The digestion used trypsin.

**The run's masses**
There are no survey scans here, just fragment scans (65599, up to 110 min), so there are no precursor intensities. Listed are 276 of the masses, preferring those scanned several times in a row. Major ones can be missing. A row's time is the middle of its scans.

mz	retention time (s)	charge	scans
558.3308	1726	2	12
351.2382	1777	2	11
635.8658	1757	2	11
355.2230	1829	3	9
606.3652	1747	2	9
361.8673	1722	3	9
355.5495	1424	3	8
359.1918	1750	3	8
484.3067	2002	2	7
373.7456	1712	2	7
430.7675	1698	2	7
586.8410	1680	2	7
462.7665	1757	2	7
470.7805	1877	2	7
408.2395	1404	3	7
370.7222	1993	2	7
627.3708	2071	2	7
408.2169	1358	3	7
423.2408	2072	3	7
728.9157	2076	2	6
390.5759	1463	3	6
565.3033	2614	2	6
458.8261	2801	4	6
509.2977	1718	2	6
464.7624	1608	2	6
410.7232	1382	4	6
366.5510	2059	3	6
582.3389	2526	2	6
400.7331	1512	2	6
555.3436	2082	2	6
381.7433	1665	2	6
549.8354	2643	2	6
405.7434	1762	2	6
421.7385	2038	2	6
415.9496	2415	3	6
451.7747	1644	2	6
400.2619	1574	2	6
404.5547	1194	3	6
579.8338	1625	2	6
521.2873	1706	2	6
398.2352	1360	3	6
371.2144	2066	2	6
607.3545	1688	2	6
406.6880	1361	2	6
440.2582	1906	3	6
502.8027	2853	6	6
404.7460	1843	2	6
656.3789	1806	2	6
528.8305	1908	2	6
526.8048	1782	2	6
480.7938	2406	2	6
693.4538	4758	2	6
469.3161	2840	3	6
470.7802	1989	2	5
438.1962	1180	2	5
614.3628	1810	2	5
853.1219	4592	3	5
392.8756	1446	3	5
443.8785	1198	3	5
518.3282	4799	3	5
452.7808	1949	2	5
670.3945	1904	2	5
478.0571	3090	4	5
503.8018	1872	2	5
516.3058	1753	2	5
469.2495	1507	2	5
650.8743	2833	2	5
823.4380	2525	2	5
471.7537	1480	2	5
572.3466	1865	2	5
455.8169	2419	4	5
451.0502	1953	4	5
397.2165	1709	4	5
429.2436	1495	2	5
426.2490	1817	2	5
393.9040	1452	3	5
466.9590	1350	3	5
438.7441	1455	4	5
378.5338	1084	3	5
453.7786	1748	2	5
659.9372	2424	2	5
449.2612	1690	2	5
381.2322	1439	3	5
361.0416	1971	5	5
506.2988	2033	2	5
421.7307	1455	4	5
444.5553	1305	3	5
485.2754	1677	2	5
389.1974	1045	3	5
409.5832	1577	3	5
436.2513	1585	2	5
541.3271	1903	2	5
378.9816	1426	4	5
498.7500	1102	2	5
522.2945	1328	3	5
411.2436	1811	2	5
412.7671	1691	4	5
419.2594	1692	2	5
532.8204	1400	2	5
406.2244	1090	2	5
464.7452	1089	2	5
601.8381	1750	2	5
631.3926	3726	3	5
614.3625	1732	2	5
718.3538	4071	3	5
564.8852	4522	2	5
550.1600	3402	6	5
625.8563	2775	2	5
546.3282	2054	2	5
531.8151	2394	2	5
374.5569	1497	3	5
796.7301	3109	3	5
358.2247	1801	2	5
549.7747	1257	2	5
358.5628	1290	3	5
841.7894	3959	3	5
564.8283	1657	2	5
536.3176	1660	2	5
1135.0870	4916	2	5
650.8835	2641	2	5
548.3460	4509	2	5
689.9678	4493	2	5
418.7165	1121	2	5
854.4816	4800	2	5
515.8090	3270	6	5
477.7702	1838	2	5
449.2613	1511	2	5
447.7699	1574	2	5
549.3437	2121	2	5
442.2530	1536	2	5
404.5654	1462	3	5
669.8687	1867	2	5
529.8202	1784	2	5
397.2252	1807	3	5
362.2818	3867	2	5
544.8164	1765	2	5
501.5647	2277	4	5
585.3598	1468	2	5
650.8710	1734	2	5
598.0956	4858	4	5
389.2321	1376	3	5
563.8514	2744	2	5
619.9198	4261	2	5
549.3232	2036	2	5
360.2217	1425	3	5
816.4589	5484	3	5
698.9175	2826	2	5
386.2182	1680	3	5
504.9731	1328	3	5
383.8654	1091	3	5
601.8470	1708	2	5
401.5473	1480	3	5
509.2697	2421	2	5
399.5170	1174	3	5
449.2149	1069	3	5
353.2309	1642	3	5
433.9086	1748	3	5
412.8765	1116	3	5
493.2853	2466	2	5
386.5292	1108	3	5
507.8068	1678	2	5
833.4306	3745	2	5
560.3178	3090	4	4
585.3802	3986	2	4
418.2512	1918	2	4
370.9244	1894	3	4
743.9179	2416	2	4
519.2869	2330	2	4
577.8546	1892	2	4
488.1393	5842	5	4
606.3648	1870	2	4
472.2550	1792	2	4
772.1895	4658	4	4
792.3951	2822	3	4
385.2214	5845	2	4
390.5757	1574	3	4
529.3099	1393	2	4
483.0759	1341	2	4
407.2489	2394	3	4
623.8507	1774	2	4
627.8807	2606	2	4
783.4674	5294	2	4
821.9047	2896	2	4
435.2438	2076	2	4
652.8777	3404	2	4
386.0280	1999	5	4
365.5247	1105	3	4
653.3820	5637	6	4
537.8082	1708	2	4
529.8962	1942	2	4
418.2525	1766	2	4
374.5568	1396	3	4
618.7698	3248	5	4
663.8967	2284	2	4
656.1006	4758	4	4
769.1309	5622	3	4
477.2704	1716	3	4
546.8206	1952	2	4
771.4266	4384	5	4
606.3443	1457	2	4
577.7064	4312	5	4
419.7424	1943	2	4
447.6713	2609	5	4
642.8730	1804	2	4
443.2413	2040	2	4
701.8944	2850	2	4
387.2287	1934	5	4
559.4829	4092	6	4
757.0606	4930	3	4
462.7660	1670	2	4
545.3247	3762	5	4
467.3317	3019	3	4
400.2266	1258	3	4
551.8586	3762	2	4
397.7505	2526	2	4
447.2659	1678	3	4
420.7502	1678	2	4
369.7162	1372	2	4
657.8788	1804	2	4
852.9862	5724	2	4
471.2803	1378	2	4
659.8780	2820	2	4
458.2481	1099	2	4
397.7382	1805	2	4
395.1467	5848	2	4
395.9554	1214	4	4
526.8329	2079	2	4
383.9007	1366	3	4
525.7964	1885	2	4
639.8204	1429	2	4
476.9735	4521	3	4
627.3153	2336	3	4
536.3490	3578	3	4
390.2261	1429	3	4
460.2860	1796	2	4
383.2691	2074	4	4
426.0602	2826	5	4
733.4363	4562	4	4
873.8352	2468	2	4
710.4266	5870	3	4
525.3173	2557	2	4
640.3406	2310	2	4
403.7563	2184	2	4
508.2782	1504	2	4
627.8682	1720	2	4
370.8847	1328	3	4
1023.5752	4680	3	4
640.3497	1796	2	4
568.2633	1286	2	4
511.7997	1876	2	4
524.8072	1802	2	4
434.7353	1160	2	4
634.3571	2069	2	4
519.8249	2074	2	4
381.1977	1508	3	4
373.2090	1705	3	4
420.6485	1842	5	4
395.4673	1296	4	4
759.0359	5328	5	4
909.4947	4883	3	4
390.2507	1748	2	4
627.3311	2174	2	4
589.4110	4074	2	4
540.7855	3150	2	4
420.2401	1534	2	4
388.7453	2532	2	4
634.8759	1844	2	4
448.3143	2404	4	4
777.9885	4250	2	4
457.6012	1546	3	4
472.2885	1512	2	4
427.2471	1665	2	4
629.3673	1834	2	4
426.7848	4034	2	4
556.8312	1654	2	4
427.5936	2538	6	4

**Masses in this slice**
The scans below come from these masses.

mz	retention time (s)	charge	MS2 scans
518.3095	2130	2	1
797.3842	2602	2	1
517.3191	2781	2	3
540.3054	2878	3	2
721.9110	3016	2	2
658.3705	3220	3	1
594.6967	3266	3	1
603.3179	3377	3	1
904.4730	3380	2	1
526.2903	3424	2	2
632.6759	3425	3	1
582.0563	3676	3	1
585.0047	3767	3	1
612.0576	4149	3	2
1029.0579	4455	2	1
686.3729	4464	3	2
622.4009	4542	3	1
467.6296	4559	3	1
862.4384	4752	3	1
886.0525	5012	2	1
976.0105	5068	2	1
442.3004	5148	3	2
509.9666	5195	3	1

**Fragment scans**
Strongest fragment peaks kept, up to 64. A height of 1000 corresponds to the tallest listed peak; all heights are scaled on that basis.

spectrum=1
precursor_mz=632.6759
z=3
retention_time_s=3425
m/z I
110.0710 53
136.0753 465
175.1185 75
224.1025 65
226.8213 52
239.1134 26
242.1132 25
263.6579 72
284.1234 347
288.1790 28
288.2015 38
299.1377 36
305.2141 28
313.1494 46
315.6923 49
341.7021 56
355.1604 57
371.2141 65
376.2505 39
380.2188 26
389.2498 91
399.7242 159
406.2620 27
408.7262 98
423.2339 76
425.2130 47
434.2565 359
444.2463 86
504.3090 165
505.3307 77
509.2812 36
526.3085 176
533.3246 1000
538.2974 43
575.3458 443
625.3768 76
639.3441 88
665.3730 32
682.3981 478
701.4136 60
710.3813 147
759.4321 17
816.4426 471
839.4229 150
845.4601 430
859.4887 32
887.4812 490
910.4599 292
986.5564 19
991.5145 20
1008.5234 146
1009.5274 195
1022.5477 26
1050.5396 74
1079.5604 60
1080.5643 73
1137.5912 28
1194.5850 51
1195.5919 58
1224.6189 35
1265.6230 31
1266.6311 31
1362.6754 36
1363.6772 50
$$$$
Peak annotations:
imm. Y 136.08
y(1) 175.12
internal-PSG-H2O 224.10
internal-PSG 242.11
tag ion 305.21
internal-APSG 313.15
b(1) 376.25
y(3) 425.21
b(2) 504.31
y(4) 538.30
b(3) 575.35
y(5) 639.34
y(6) 710.38
b(5) 759.43
y(7) 839.42
a(7) 859.49
b(7) 887.48
y(8) 910.46
b(8) 986.56
y(9)-H2O 991.51
y(9) 1009.53
y(10) 1080.56
y(11) 1137.59
y(12) 1224.62
Proposed peptides:
  (tmtpro)-AQAPSGAVAEATLYSR: 99%
Another precursor seems to contribute: (tmtpro)-EVPADAYYGVHTLR [z=3] - y(2) 288.20, y(3) 389.25, y(4) 526.31, b(2) 533.32, y(5) 625.38, y(6) 682.40, b(4) 701.41, b(5) 816.44, y(7) 845.46, y(8) 1008.52, b(7) 1050.54, y(9) 1079.56, y(10) 1194.59, y(11) 1265.62, y(12) 1362.68

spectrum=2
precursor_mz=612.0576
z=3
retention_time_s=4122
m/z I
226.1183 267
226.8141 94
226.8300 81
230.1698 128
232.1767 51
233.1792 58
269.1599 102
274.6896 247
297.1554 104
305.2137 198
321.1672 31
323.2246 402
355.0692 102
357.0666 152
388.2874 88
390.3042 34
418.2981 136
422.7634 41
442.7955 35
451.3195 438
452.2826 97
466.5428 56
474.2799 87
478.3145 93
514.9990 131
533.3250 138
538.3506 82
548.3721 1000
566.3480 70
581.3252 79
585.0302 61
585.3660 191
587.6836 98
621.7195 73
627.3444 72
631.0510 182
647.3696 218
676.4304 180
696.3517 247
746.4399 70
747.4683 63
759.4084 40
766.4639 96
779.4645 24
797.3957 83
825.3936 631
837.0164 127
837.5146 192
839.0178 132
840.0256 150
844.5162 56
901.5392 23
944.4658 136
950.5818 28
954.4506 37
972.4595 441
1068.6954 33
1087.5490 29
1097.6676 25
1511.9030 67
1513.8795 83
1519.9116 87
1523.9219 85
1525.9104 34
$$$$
Peak annotations:
tag ion 305.21
b(2)++ 442.80
y(1) 451.32
b(3)++ 478.31
y(2) 566.35
y(4) 766.46
y(6) 950.58
b(4) 1068.70
Proposed peptides:
  (tmtpro)-K(tmtpro)FAISIDK(tmtpro): 85%

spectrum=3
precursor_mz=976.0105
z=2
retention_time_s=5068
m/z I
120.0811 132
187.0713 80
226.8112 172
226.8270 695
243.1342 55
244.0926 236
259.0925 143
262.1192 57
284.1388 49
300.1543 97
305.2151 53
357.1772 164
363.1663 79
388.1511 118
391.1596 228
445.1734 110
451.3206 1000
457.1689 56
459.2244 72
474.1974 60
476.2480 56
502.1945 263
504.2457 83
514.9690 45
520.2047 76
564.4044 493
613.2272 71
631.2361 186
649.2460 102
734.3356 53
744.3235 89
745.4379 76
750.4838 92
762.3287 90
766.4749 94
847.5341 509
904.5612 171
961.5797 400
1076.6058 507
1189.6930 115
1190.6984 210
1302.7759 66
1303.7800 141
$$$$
Peak annotations:
imm. F 120.08
internal-GE 187.07
internal-EL 243.13
internal-GGE 244.09
b(2) 259.09
internal-FGG 262.12
internal-PW 284.14
internal-GEL 300.15
tag ion 305.22
internal-GGEL 357.18
b(3)-H2O 388.15
internal-EFGG 391.16
b(4)-H2O 445.17
y(1) 451.32
b(5)-H2O 502.19
b(5) 520.20
y(2) 564.40
b(6)-H2O 631.24
b(6) 649.25
a(7) 734.34
b(7)-H2O 744.32
y(3) 750.48
b(7) 762.33
y(4) 847.53
y(5) 904.56
y(6) 961.58
y(7) 1076.61
y(8) 1189.69
y(9) 1302.78
Proposed peptides:
  EEFGGELIDGGPWLK(tmtpro): 99%

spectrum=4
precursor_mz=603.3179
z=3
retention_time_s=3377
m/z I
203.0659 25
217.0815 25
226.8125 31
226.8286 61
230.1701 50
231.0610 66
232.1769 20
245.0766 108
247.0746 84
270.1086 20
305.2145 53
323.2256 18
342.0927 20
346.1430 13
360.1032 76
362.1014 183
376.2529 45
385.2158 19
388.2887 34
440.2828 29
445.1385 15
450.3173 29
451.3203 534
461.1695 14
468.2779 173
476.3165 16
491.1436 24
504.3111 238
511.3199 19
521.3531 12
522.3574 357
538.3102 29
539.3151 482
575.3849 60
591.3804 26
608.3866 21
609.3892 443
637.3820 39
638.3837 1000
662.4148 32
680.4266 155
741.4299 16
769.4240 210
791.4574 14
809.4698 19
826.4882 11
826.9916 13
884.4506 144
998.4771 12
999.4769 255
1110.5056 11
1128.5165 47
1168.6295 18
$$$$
Peak annotations:
internal-DD-CO 203.07
internal-DE-CO 217.08
internal-DD 231.06
internal-DE 245.08
internal-MD 247.07
tag ion 305.21
internal-DDE-H2O 342.09
internal-VMD 346.14
internal-DDE 360.10
internal-MDD 362.10
a(1) 440.28
y(1) 451.32
internal-VMDD 461.17
b(1) 468.28
internal-MDDE 491.14
a(2) 511.32
y(2) 522.36
b(2) 539.32
y(3)-H2O 591.38
y(3) 609.39
b(3) 638.38
y(4)-H2O 662.41
y(4) 680.43
a(4) 741.43
b(4) 769.42
y(5)-H2O 791.46
y(5) 809.47
b(5) 884.45
b(6) 999.48
b(7)-H2O 1110.51
b(7) 1128.52
Proposed peptides:
  (tmtpro)-YAVMDDEASAK(tmtpro): 99%

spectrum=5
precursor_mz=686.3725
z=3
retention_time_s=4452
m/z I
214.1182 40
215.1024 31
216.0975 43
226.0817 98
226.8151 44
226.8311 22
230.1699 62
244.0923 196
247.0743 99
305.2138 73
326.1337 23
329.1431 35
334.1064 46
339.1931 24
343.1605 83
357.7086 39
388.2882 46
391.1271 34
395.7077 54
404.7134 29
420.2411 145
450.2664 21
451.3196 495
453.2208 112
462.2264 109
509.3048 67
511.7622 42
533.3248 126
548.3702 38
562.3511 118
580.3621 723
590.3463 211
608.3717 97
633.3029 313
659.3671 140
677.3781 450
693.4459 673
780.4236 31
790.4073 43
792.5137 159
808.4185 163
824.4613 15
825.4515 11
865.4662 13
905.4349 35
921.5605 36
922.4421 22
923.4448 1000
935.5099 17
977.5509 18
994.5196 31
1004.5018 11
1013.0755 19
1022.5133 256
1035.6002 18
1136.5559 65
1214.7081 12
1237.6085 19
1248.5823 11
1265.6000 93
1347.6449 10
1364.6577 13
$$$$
Peak annotations:
internal-VN 214.12
internal-DV 215.10
internal-NE-CO 216.10
internal-NE-H2O 226.08
internal-NE 244.09
internal-MD 247.07
tag ion 305.21
internal-DVN 329.14
internal-SMD 334.11
internal-VNE 343.16
internal-GSMD 391.13
b(1) 420.24
y(1) 451.32
b(2) 533.32
a(3) 562.35
y(2) 580.36
b(3) 590.35
b(4)-H2O 659.37
b(4) 677.38
y(3) 693.45
a(5) 780.42
b(5)-H2O 790.41
y(4) 792.51
b(5) 808.42
b(6)-H2O 905.43
y(5) 921.56
b(6) 923.44
a(7) 994.52
b(7)-H2O 1004.50
b(7) 1022.51
y(6) 1035.60
b(8) 1136.56
a(9) 1237.61
b(9)-NH3 1248.58
b(9) 1265.60
b(10)-NH3 1347.64
b(10) 1364.66
Proposed peptides:
  (tmtpro)-DLGSMDVNEVIEK(tmtpro): 99%

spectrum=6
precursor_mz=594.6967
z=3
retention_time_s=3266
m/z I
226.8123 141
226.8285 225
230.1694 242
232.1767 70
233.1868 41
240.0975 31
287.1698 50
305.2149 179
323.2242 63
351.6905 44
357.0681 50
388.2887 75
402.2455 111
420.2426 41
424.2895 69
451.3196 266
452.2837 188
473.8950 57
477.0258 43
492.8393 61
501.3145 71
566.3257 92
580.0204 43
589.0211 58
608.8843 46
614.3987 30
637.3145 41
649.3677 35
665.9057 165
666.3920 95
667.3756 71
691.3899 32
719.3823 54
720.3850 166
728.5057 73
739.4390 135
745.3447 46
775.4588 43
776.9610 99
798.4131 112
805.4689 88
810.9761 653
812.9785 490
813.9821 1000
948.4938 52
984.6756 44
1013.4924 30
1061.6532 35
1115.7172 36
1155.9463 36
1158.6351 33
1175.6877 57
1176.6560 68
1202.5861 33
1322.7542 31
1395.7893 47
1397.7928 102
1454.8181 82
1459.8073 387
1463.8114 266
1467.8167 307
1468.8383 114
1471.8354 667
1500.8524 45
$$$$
Peak annotations:
tag ion 305.21
a(1) 424.29
y(1) 451.32
b(1) 452.28
y(3)++ 492.84
b(2) 566.33
parent-NH3+++ 589.02
y(5)++ 608.88
b(3)-H2O 649.37
y(6)++ 665.91
b(6)++ 666.39
b(3) 667.38
b(4) 798.41
y(3) 984.68
y(4) 1115.72
Proposed peptides:
  (tmtpro)-FNTMTK(tmtpro)K(tmtpro): 98%

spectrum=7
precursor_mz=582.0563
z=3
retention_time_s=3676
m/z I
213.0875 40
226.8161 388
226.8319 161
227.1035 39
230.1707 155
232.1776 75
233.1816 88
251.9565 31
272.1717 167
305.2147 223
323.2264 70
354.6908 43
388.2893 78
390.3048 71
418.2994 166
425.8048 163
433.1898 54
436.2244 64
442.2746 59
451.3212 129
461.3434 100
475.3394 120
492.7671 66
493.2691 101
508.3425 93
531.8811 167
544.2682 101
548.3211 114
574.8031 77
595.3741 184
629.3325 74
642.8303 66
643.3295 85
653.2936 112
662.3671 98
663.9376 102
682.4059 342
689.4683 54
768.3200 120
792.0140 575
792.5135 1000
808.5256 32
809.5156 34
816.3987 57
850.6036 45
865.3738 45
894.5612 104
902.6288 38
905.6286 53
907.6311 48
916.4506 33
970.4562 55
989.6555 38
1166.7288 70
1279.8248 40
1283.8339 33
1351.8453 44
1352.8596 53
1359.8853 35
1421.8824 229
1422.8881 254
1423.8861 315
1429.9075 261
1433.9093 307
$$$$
Peak annotations:
tag ion 305.21
a(1) 390.30
b(1) 418.30
b(2)++ 425.80
y(1) 451.32
b(3)++ 475.34
y(2) 508.34
b(4)++ 531.88
y(3) 595.37
y(7)++ 663.94
y(4) 682.41
b(2) 850.60
y(6) 894.56
Proposed peptides:
  (tmtpro)-LK(tmtpro)VLSSGK(tmtpro): 98%

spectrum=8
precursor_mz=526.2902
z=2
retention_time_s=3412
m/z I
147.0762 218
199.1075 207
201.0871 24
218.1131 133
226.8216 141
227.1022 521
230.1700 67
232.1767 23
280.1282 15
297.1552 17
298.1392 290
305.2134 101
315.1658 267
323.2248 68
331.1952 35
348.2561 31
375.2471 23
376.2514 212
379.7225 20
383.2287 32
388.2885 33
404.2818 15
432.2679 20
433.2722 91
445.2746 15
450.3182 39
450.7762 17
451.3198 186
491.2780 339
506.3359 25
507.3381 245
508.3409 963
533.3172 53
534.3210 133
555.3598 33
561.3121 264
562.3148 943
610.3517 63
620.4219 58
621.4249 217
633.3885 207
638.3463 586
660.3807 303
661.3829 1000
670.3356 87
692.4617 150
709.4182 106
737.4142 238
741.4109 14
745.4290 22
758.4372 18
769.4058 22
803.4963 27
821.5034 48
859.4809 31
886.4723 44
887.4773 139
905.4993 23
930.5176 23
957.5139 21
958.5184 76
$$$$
Peak annotations:
y(1) 147.08
y(2)-NH3 201.09
y(2) 218.11
y(3)-H2O 297.16
y(3)-NH3 298.14
tag ion 305.21
y(3) 315.17
a(1) 348.26
b(1) 376.25
b(2) 491.28
a(3) 610.35
b(3) 638.35
a(4) 709.42
b(4) 737.41
b(6) 905.50
Proposed peptides:
  (tmtpro)-AN(deam)FVPAQ: 99%

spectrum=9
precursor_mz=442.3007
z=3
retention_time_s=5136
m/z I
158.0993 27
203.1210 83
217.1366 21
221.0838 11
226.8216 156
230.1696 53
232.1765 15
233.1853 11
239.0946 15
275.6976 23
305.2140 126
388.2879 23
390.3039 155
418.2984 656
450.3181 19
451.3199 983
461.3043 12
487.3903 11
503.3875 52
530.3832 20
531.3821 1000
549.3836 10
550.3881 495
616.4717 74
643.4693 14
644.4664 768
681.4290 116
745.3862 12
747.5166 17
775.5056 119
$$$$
Peak annotations: none made
Proposed peptides: none found

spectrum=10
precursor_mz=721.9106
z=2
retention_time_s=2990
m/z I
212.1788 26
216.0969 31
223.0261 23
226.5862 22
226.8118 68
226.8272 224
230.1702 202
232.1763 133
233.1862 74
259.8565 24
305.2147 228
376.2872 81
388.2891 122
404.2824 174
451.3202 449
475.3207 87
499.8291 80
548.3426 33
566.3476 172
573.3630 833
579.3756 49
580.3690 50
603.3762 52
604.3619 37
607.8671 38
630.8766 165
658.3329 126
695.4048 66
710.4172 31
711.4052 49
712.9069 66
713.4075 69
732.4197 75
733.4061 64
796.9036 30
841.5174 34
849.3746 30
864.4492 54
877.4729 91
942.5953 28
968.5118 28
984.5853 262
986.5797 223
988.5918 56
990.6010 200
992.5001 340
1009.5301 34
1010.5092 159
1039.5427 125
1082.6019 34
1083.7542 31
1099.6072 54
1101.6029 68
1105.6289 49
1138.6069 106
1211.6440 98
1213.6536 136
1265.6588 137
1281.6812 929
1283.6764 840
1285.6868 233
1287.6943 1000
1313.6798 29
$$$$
Peak annotations:
tag ion 305.21
a(1) 376.29
b(1) 404.28
y(1) 451.32
b(2) 475.32
y(2) 579.38
b(3) 604.36
y(3) 710.42
parent-H2O++ 712.91
parent-H2O++ isotope 713.41
b(4) 733.41
b(5) 864.45
y(5) 968.51
b(6) 992.50
y(6) 1039.54
Proposed peptides:
  (tmtpro)-VAQ(deam)EMQK(tmtpro): 60%
  (tmtpro)-VAQEMQ(deam)K(tmtpro): 20%
Too few site-determining ions to place the modification firmly.

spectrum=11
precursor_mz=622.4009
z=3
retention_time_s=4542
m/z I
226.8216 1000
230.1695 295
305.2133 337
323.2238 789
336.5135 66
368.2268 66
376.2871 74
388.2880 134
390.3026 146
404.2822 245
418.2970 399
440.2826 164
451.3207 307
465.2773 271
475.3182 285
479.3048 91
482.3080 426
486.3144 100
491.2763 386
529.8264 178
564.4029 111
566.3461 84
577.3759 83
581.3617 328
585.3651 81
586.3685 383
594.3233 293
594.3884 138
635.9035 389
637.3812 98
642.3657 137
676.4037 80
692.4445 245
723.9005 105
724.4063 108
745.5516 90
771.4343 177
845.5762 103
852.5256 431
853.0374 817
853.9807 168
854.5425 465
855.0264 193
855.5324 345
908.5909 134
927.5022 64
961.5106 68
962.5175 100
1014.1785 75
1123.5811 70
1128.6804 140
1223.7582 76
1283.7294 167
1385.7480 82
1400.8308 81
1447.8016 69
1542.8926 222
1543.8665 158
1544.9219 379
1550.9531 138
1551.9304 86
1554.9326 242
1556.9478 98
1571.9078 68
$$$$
Peak annotations:
tag ion 305.21
y(3)-NH3 368.23
y(4)-NH3 465.28
b(3)++ 479.30
y(4) 482.31
b(4)++ 529.83
b(5)++ 586.37
b(6)++ 635.90
b(7)++ 692.44
y(8) 908.59
y(10) 1128.68
Proposed peptides:
  (tmtpro)-K(tmtpro)GYTLVIPPLR: 80%

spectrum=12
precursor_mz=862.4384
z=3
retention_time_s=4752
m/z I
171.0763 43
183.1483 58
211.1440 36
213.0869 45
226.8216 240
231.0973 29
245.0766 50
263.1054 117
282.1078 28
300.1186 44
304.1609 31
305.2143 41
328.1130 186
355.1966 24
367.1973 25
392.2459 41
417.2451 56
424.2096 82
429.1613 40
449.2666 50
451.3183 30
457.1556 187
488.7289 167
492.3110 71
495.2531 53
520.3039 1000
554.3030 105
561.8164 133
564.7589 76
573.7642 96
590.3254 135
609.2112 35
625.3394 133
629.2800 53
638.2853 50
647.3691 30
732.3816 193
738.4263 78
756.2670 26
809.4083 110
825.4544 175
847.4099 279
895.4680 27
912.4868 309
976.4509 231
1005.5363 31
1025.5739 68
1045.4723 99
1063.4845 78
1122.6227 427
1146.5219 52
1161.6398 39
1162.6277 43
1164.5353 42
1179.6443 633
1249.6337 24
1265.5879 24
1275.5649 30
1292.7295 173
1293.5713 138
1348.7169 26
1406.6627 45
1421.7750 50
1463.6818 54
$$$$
Peak annotations:
internal-PL-CO 183.15
internal-PL 211.14
internal-PD 213.09
internal-TE 231.10
internal-DE 245.08
y(2) 304.16
tag ion 305.21
internal-PDD 328.11
internal-GPLS 355.20
b(1) 392.25
y(3) 417.25
b(2) 449.27
internal-PDDE 457.16
a(3) 492.31
b(3) 520.30
y(4) 554.30
y(10)++ 561.82
y(11)++ 590.33
y(5) 625.34
b(5) 732.38
y(6) 738.43
y(7) 825.45
b(6) 847.41
y(8)-NH3 895.47
y(8) 912.49
b(7) 976.45
y(9) 1025.57
b(8)-H2O 1045.47
b(8) 1063.48
y(10) 1122.62
b(9)-H2O 1146.52
y(11)-H2O 1161.64
y(11)-NH3 1162.63
b(9) 1164.54
y(11) 1179.64
b(10)-H2O 1275.56
y(12) 1292.73
b(10) 1293.57
b(11) 1406.66
y(13) 1421.78
b(12) 1463.68
Proposed peptides:
  (tmtpro)-SGAPDDESTELGPLSSLAHLER: 99%

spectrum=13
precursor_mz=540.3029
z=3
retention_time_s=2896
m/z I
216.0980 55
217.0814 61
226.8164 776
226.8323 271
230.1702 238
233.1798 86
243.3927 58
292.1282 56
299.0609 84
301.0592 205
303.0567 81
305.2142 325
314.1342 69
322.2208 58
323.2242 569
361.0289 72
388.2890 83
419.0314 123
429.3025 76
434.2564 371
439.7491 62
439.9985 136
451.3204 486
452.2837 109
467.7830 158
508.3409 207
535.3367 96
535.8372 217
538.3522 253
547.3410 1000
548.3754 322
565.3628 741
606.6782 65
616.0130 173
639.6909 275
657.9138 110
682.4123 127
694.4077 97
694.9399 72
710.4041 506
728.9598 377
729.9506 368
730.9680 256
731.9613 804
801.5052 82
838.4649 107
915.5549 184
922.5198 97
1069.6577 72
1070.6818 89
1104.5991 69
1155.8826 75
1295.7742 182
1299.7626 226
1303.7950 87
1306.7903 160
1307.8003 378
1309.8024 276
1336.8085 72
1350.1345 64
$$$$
Peak annotations:
tag ion 305.21
b(1) 434.26
y(1) 451.32
y(2) 508.34
b(2) 547.34
y(3) 565.36
a(3) 682.41
y(4) 694.41
b(3) 710.40
b(4) 838.46
Proposed peptides:
  (tmtpro)-ELYQSEGGK(tmtpro): 99%

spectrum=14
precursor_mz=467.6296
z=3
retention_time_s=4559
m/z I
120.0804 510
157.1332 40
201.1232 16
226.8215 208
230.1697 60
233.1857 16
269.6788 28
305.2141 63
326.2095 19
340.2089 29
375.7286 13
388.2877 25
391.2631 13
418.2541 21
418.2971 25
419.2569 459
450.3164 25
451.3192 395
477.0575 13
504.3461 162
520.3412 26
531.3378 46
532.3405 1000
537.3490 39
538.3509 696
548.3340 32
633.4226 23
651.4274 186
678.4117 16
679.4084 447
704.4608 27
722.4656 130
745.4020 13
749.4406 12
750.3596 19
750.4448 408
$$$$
Peak annotations:
imm. F 120.08
internal-LS 201.12
y(2)++ 269.68
tag ion 305.21
a(1) 391.26
b(1) 419.26
y(1) 451.32
a(2) 504.35
y(2)-H2O 520.34
b(2) 532.34
y(2) 538.35
y(3)-H2O 633.42
b(3) 679.41
y(4)-H2O 704.46
y(4) 722.47
b(4) 750.44
Proposed peptides:
  (tmtpro)-NLFALSK(tmtpro): 99%

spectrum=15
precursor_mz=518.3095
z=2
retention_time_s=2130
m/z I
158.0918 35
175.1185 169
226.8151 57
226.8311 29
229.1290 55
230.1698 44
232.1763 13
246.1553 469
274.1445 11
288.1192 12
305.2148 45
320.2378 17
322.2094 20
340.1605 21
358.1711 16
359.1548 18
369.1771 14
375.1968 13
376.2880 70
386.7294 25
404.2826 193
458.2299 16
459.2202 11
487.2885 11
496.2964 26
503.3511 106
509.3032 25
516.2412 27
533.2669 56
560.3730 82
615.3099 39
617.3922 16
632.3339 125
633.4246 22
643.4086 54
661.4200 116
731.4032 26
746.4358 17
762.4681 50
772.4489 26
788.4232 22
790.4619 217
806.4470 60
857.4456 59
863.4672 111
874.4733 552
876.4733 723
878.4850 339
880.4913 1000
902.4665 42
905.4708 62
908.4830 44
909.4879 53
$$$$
Peak annotations:
y(1)-NH3 158.09
y(1) 175.12
y(2)-NH3 229.13
y(2) 246.16
internal-GTE 288.12
tag ion 305.21
y(3)-NH3 358.17
internal-GTEA 359.15
y(3) 375.20
a(1) 376.29
b(1) 404.28
y(4)-H2O 458.23
y(4)-NH3 459.22
b(2) 503.35
parent-H2O++ 509.30
y(5)-NH3 516.24
y(5) 533.27
b(3) 560.37
y(6)-NH3 615.31
y(6) 632.33
a(4) 633.42
b(4)-H2O 643.41
b(4) 661.42
a(5) 762.47
b(5)-H2O 772.45
b(5) 790.46
Proposed peptides:
  (tmtpro)-VVGTEAR: 99%

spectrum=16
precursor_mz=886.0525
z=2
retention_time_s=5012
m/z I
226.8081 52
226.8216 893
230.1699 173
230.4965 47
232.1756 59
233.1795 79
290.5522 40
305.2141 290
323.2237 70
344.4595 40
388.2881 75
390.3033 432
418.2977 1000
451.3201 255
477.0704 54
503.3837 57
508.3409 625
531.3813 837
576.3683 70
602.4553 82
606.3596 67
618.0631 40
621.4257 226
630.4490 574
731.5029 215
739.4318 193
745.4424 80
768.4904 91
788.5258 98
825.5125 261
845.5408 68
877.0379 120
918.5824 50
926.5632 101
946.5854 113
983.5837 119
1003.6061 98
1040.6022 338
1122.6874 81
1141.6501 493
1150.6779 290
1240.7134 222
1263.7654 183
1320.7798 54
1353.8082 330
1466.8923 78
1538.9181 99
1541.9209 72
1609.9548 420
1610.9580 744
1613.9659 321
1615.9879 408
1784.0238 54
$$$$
Peak annotations:
tag ion 305.21
a(1) 390.30
b(1) 418.30
y(1) 451.32
a(2) 503.38
y(2) 508.34
b(2) 531.38
a(3) 602.46
y(3) 621.43
b(3) 630.45
b(4) 731.50
y(4) 768.49
b(5) 788.53
y(5) 825.51
b(6) 845.54
parent-H2O++ 877.04
y(6) 926.56
b(7) 946.59
y(7) 983.58
b(8) 1003.61
y(8) 1040.60
a(9) 1122.69
y(9) 1141.65
b(9) 1150.68
y(10) 1240.71
b(10) 1263.77
b(11) 1320.78
y(11) 1353.81
Proposed peptides:
  (tmtpro)-ILVTGGTGFLGK(tmtpro): 99%

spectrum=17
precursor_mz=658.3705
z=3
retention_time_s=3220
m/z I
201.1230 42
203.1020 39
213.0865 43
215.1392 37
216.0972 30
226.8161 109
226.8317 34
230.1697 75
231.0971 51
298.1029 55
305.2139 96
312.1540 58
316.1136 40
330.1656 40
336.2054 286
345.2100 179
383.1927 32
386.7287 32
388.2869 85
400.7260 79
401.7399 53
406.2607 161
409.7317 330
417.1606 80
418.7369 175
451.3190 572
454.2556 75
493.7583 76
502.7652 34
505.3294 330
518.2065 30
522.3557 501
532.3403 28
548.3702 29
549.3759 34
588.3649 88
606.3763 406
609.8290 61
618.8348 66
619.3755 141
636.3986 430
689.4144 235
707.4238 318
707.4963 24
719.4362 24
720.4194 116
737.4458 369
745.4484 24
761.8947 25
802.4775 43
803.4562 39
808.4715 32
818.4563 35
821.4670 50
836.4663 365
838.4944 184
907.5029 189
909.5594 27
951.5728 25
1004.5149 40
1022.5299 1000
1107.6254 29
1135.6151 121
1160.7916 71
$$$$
Peak annotations:
internal-VT 201.12
internal-TT 203.10
internal-TE-H2O 213.09
internal-LT 215.14
internal-TN 216.10
internal-TE 231.10
internal-EAD-H2O 298.10
tag ion 305.21
internal-DLT-H2O 312.15
internal-EAD 316.11
internal-DLT 330.17
b(1) 406.26
internal-TEAD 417.16
y(1) 451.32
b(2) 505.33
y(2) 522.36
b(3)-H2O 588.36
b(3) 606.38
y(3)-NH3 619.38
y(3) 636.40
b(4)-H2O 689.41
b(4) 707.42
y(4)-H2O 719.44
y(4)-NH3 720.42
y(4) 737.45
a(5) 808.47
b(5)-H2O 818.46
y(5)-NH3 821.47
b(5) 836.47
y(5) 838.49
b(6) 907.50
y(6) 951.57
b(7)-H2O 1004.51
b(7) 1022.53
a(8) 1107.63
b(8) 1135.62
Proposed peptides:
  (tmtpro)-TVTTEADLTTNAK(tmtpro): 99%

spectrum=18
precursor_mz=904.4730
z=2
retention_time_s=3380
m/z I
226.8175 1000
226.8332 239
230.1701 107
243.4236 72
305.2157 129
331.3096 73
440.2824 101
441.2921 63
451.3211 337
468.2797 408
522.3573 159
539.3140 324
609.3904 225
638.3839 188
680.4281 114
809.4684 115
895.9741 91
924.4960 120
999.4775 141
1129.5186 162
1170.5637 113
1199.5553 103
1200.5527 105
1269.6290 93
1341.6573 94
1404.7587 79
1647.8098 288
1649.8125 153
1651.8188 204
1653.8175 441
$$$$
Same neutral mass as scan 4, at another charge and at about the same time. Shared peaks include scan 4's b(2), b(3), b(6), y(1), y(2), y(3), y(4) and y(5).
Peak annotations:
tag ion 305.22
a(1) 440.28
y(1) 451.32
b(1) 468.28
y(2) 522.36
b(2) 539.31
y(3) 609.39
b(3) 638.38
y(4) 680.43
y(5) 809.47
y(6) 924.50
b(6) 999.48
y(8) 1170.56
b(8) 1199.56
b(8) isotope 1200.55
y(9) 1269.63
Proposed peptides:
  (tmtpro)-YAVMDDEASAK(tmtpro): 99%

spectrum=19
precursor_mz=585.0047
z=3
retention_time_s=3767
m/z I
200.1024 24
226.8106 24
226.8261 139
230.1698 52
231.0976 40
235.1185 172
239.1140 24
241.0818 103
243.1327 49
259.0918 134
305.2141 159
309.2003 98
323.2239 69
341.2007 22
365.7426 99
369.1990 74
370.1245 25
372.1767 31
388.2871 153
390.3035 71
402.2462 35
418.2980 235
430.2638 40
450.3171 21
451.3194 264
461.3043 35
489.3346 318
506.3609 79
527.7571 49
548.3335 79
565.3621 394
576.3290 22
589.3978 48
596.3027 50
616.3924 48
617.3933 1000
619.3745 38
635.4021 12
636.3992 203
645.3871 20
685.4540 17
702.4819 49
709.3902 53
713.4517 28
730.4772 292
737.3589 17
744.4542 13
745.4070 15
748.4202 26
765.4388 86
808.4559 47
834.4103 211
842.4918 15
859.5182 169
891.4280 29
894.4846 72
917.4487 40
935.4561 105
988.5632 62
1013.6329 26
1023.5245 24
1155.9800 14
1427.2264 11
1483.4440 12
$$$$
Peak annotations:
internal-AQ 200.10
internal-EE-CO 231.10
internal-EE-H2O 241.08
internal-IE 243.13
internal-EE 259.09
tag ion 305.21
internal-IEE 372.18
a(1) 390.30
b(1) 418.30
y(1) 451.32
b(2) 489.33
y(2)-NH3 548.33
y(2) 565.36
a(3) 589.40
b(3) 617.39
y(3)-NH3 619.37
y(3) 636.40
a(4) 702.48
b(4)-NH3 713.45
b(4) 730.48
y(4)-NH3 748.42
y(4) 765.44
b(5)-NH3 842.49
b(5) 859.52
y(5) 894.48
b(6) 988.56
y(6) 1023.52
Proposed peptides:
  (tmtpro)-IAQIEEEANK(tmtpro): 99%

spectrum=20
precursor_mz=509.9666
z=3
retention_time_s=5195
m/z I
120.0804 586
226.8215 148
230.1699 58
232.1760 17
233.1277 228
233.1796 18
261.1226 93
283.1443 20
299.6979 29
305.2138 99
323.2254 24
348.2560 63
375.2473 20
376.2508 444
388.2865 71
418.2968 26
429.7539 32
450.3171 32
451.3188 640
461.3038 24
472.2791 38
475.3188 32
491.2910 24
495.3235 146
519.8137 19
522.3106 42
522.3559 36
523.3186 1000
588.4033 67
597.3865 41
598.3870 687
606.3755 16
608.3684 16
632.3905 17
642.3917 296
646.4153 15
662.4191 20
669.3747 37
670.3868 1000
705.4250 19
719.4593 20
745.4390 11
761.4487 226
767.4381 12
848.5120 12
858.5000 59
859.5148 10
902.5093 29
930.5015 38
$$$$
Peak annotations:
imm. F 120.08
internal-PY-CO 233.13
internal-PY 261.12
y(2)++ 299.70
tag ion 305.21
a(1) 348.26
b(1) 376.25
y(4)++ 429.75
y(1) 451.32
a(2) 495.32
b(2) 523.32
y(2) 598.39
a(3) 642.39
b(3) 670.39
y(3) 761.45
b(4) 767.44
y(4) 858.50
a(5) 902.51
b(5) 930.50
Proposed peptides:
  (tmtpro)-AFFPYFK(tmtpro): 99%

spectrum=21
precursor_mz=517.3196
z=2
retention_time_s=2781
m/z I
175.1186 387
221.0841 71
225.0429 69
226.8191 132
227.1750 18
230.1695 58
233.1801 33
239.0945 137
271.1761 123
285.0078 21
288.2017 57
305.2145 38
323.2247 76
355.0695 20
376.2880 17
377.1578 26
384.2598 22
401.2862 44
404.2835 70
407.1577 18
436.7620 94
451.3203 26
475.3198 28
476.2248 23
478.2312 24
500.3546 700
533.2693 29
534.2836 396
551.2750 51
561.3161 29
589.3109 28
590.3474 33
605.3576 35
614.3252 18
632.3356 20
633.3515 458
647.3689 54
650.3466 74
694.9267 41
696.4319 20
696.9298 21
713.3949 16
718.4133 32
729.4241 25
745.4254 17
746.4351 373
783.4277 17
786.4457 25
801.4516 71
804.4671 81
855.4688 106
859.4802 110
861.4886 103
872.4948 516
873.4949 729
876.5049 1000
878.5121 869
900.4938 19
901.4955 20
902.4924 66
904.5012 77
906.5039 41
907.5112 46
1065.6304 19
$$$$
Peak annotations: none made
Proposed peptides: none found

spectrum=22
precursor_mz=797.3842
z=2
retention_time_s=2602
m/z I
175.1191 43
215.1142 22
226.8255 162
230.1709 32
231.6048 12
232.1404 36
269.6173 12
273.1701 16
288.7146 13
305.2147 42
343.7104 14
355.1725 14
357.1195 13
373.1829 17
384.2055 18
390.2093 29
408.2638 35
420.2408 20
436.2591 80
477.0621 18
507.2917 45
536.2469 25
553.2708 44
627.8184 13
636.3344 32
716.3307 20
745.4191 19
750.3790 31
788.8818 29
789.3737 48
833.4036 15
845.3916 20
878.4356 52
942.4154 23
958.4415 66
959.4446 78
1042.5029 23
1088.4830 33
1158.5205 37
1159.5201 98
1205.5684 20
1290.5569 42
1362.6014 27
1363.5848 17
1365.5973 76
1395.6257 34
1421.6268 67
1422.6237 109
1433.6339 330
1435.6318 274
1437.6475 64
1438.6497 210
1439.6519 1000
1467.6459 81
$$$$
Peak annotations:
y(1) 175.12
y(2)-NH3 215.11
y(2) 232.14
tag ion 305.21
y(4)-NH3 373.18
y(4) 390.21
a(1) 408.26
b(1) 436.26
b(2) 507.29
y(5)-NH3 536.25
y(5) 553.27
b(3) 636.33
y(6) 716.33
b(4) 750.38
b(5) 878.44
y(8) 958.44
y(8) isotope 959.44
y(10) 1158.52
Proposed peptides:
  (tmtpro)-MAENQYYGTGR: 99%

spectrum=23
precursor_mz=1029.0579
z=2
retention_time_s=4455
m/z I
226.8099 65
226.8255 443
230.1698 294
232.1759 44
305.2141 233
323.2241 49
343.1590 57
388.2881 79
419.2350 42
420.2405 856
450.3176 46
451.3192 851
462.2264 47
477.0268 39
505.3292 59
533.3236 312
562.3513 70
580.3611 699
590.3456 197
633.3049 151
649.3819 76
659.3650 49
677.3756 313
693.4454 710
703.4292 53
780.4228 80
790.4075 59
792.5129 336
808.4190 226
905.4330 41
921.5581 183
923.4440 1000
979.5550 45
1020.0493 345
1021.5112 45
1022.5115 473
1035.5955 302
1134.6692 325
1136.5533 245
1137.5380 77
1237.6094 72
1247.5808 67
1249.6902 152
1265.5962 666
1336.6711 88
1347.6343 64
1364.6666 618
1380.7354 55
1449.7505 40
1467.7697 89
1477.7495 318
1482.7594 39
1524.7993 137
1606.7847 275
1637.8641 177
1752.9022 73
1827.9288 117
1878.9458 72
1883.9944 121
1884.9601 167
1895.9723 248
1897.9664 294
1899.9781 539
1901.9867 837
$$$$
The same neutral mass as scan 5, at another charge and at about the same time. Recurring here: that scan's b(9), b(10), y(1), y(2), y(3), y(4), y(5) and y(6).
Peak annotations:
tag ion 305.21
internal-VNE 343.16
b(1) 420.24
y(1) 451.32
a(2) 505.33
b(2) 533.32
a(3) 562.35
y(2) 580.36
b(3) 590.35
a(4) 649.38
b(4)-H2O 659.37
b(4) 677.38
y(3) 693.45
a(5) 780.42
b(5)-H2O 790.41
y(4) 792.51
b(5) 808.42
b(6)-H2O 905.43
y(5) 921.56
b(6) 923.44
parent-H2O++ 1020.05
b(7) 1022.51
y(6) 1035.60
y(7) 1134.67
b(8) 1136.55
a(9) 1237.61
b(9)-H2O 1247.58
y(8) 1249.69
b(9) 1265.60
a(10) 1336.67
b(10)-NH3 1347.63
b(10) 1364.67
y(9) 1380.74
y(10)-H2O 1449.75
y(10) 1467.77
b(11) 1477.75
y(11) 1524.80
b(12) 1606.78
y(12) 1637.86
Proposed peptides:
  (tmtpro)-DLGSMDVNEVIEK(tmtpro): 99%

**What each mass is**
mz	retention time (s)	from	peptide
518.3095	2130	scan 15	(tmtpro)-VVGTEAR
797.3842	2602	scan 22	(tmtpro)-MAENQYYGTGR
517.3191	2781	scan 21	not assigned
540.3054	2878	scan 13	(tmtpro)-ELYQSEGGK(tmtpro)
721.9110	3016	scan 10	(tmtpro)-VAQ(deam)EMQK(tmtpro) (uncertain)
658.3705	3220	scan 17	(tmtpro)-TVTTEADLTTNAK(tmtpro)
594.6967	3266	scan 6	(tmtpro)-FNTMTK(tmtpro)K(tmtpro)
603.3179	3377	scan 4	(tmtpro)-YAVMDDEASAK(tmtpro)
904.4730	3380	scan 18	(tmtpro)-YAVMDDEASAK(tmtpro)
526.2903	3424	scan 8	(tmtpro)-AN(deam)FVPAQ
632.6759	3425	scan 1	(tmtpro)-AQAPSGAVAEATLYSR
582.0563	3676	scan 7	(tmtpro)-LK(tmtpro)VLSSGK(tmtpro)
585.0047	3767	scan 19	(tmtpro)-IAQIEEEANK(tmtpro)
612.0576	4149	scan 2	(tmtpro)-K(tmtpro)FAISIDK(tmtpro)
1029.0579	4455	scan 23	(tmtpro)-DLGSMDVNEVIEK(tmtpro)
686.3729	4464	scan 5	(tmtpro)-DLGSMDVNEVIEK(tmtpro)
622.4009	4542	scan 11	(tmtpro)-K(tmtpro)GYTLVIPPLR (uncertain)
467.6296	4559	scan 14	(tmtpro)-NLFALSK(tmtpro)
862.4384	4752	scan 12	(tmtpro)-SGAPDDESTELGPLSSLAHLER
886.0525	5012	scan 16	(tmtpro)-ILVTGGTGFLGK(tmtpro)
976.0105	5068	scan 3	EEFGGELIDGGPWLK(tmtpro)
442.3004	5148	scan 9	not assigned
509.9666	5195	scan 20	(tmtpro)-AFFPYFK(tmtpro)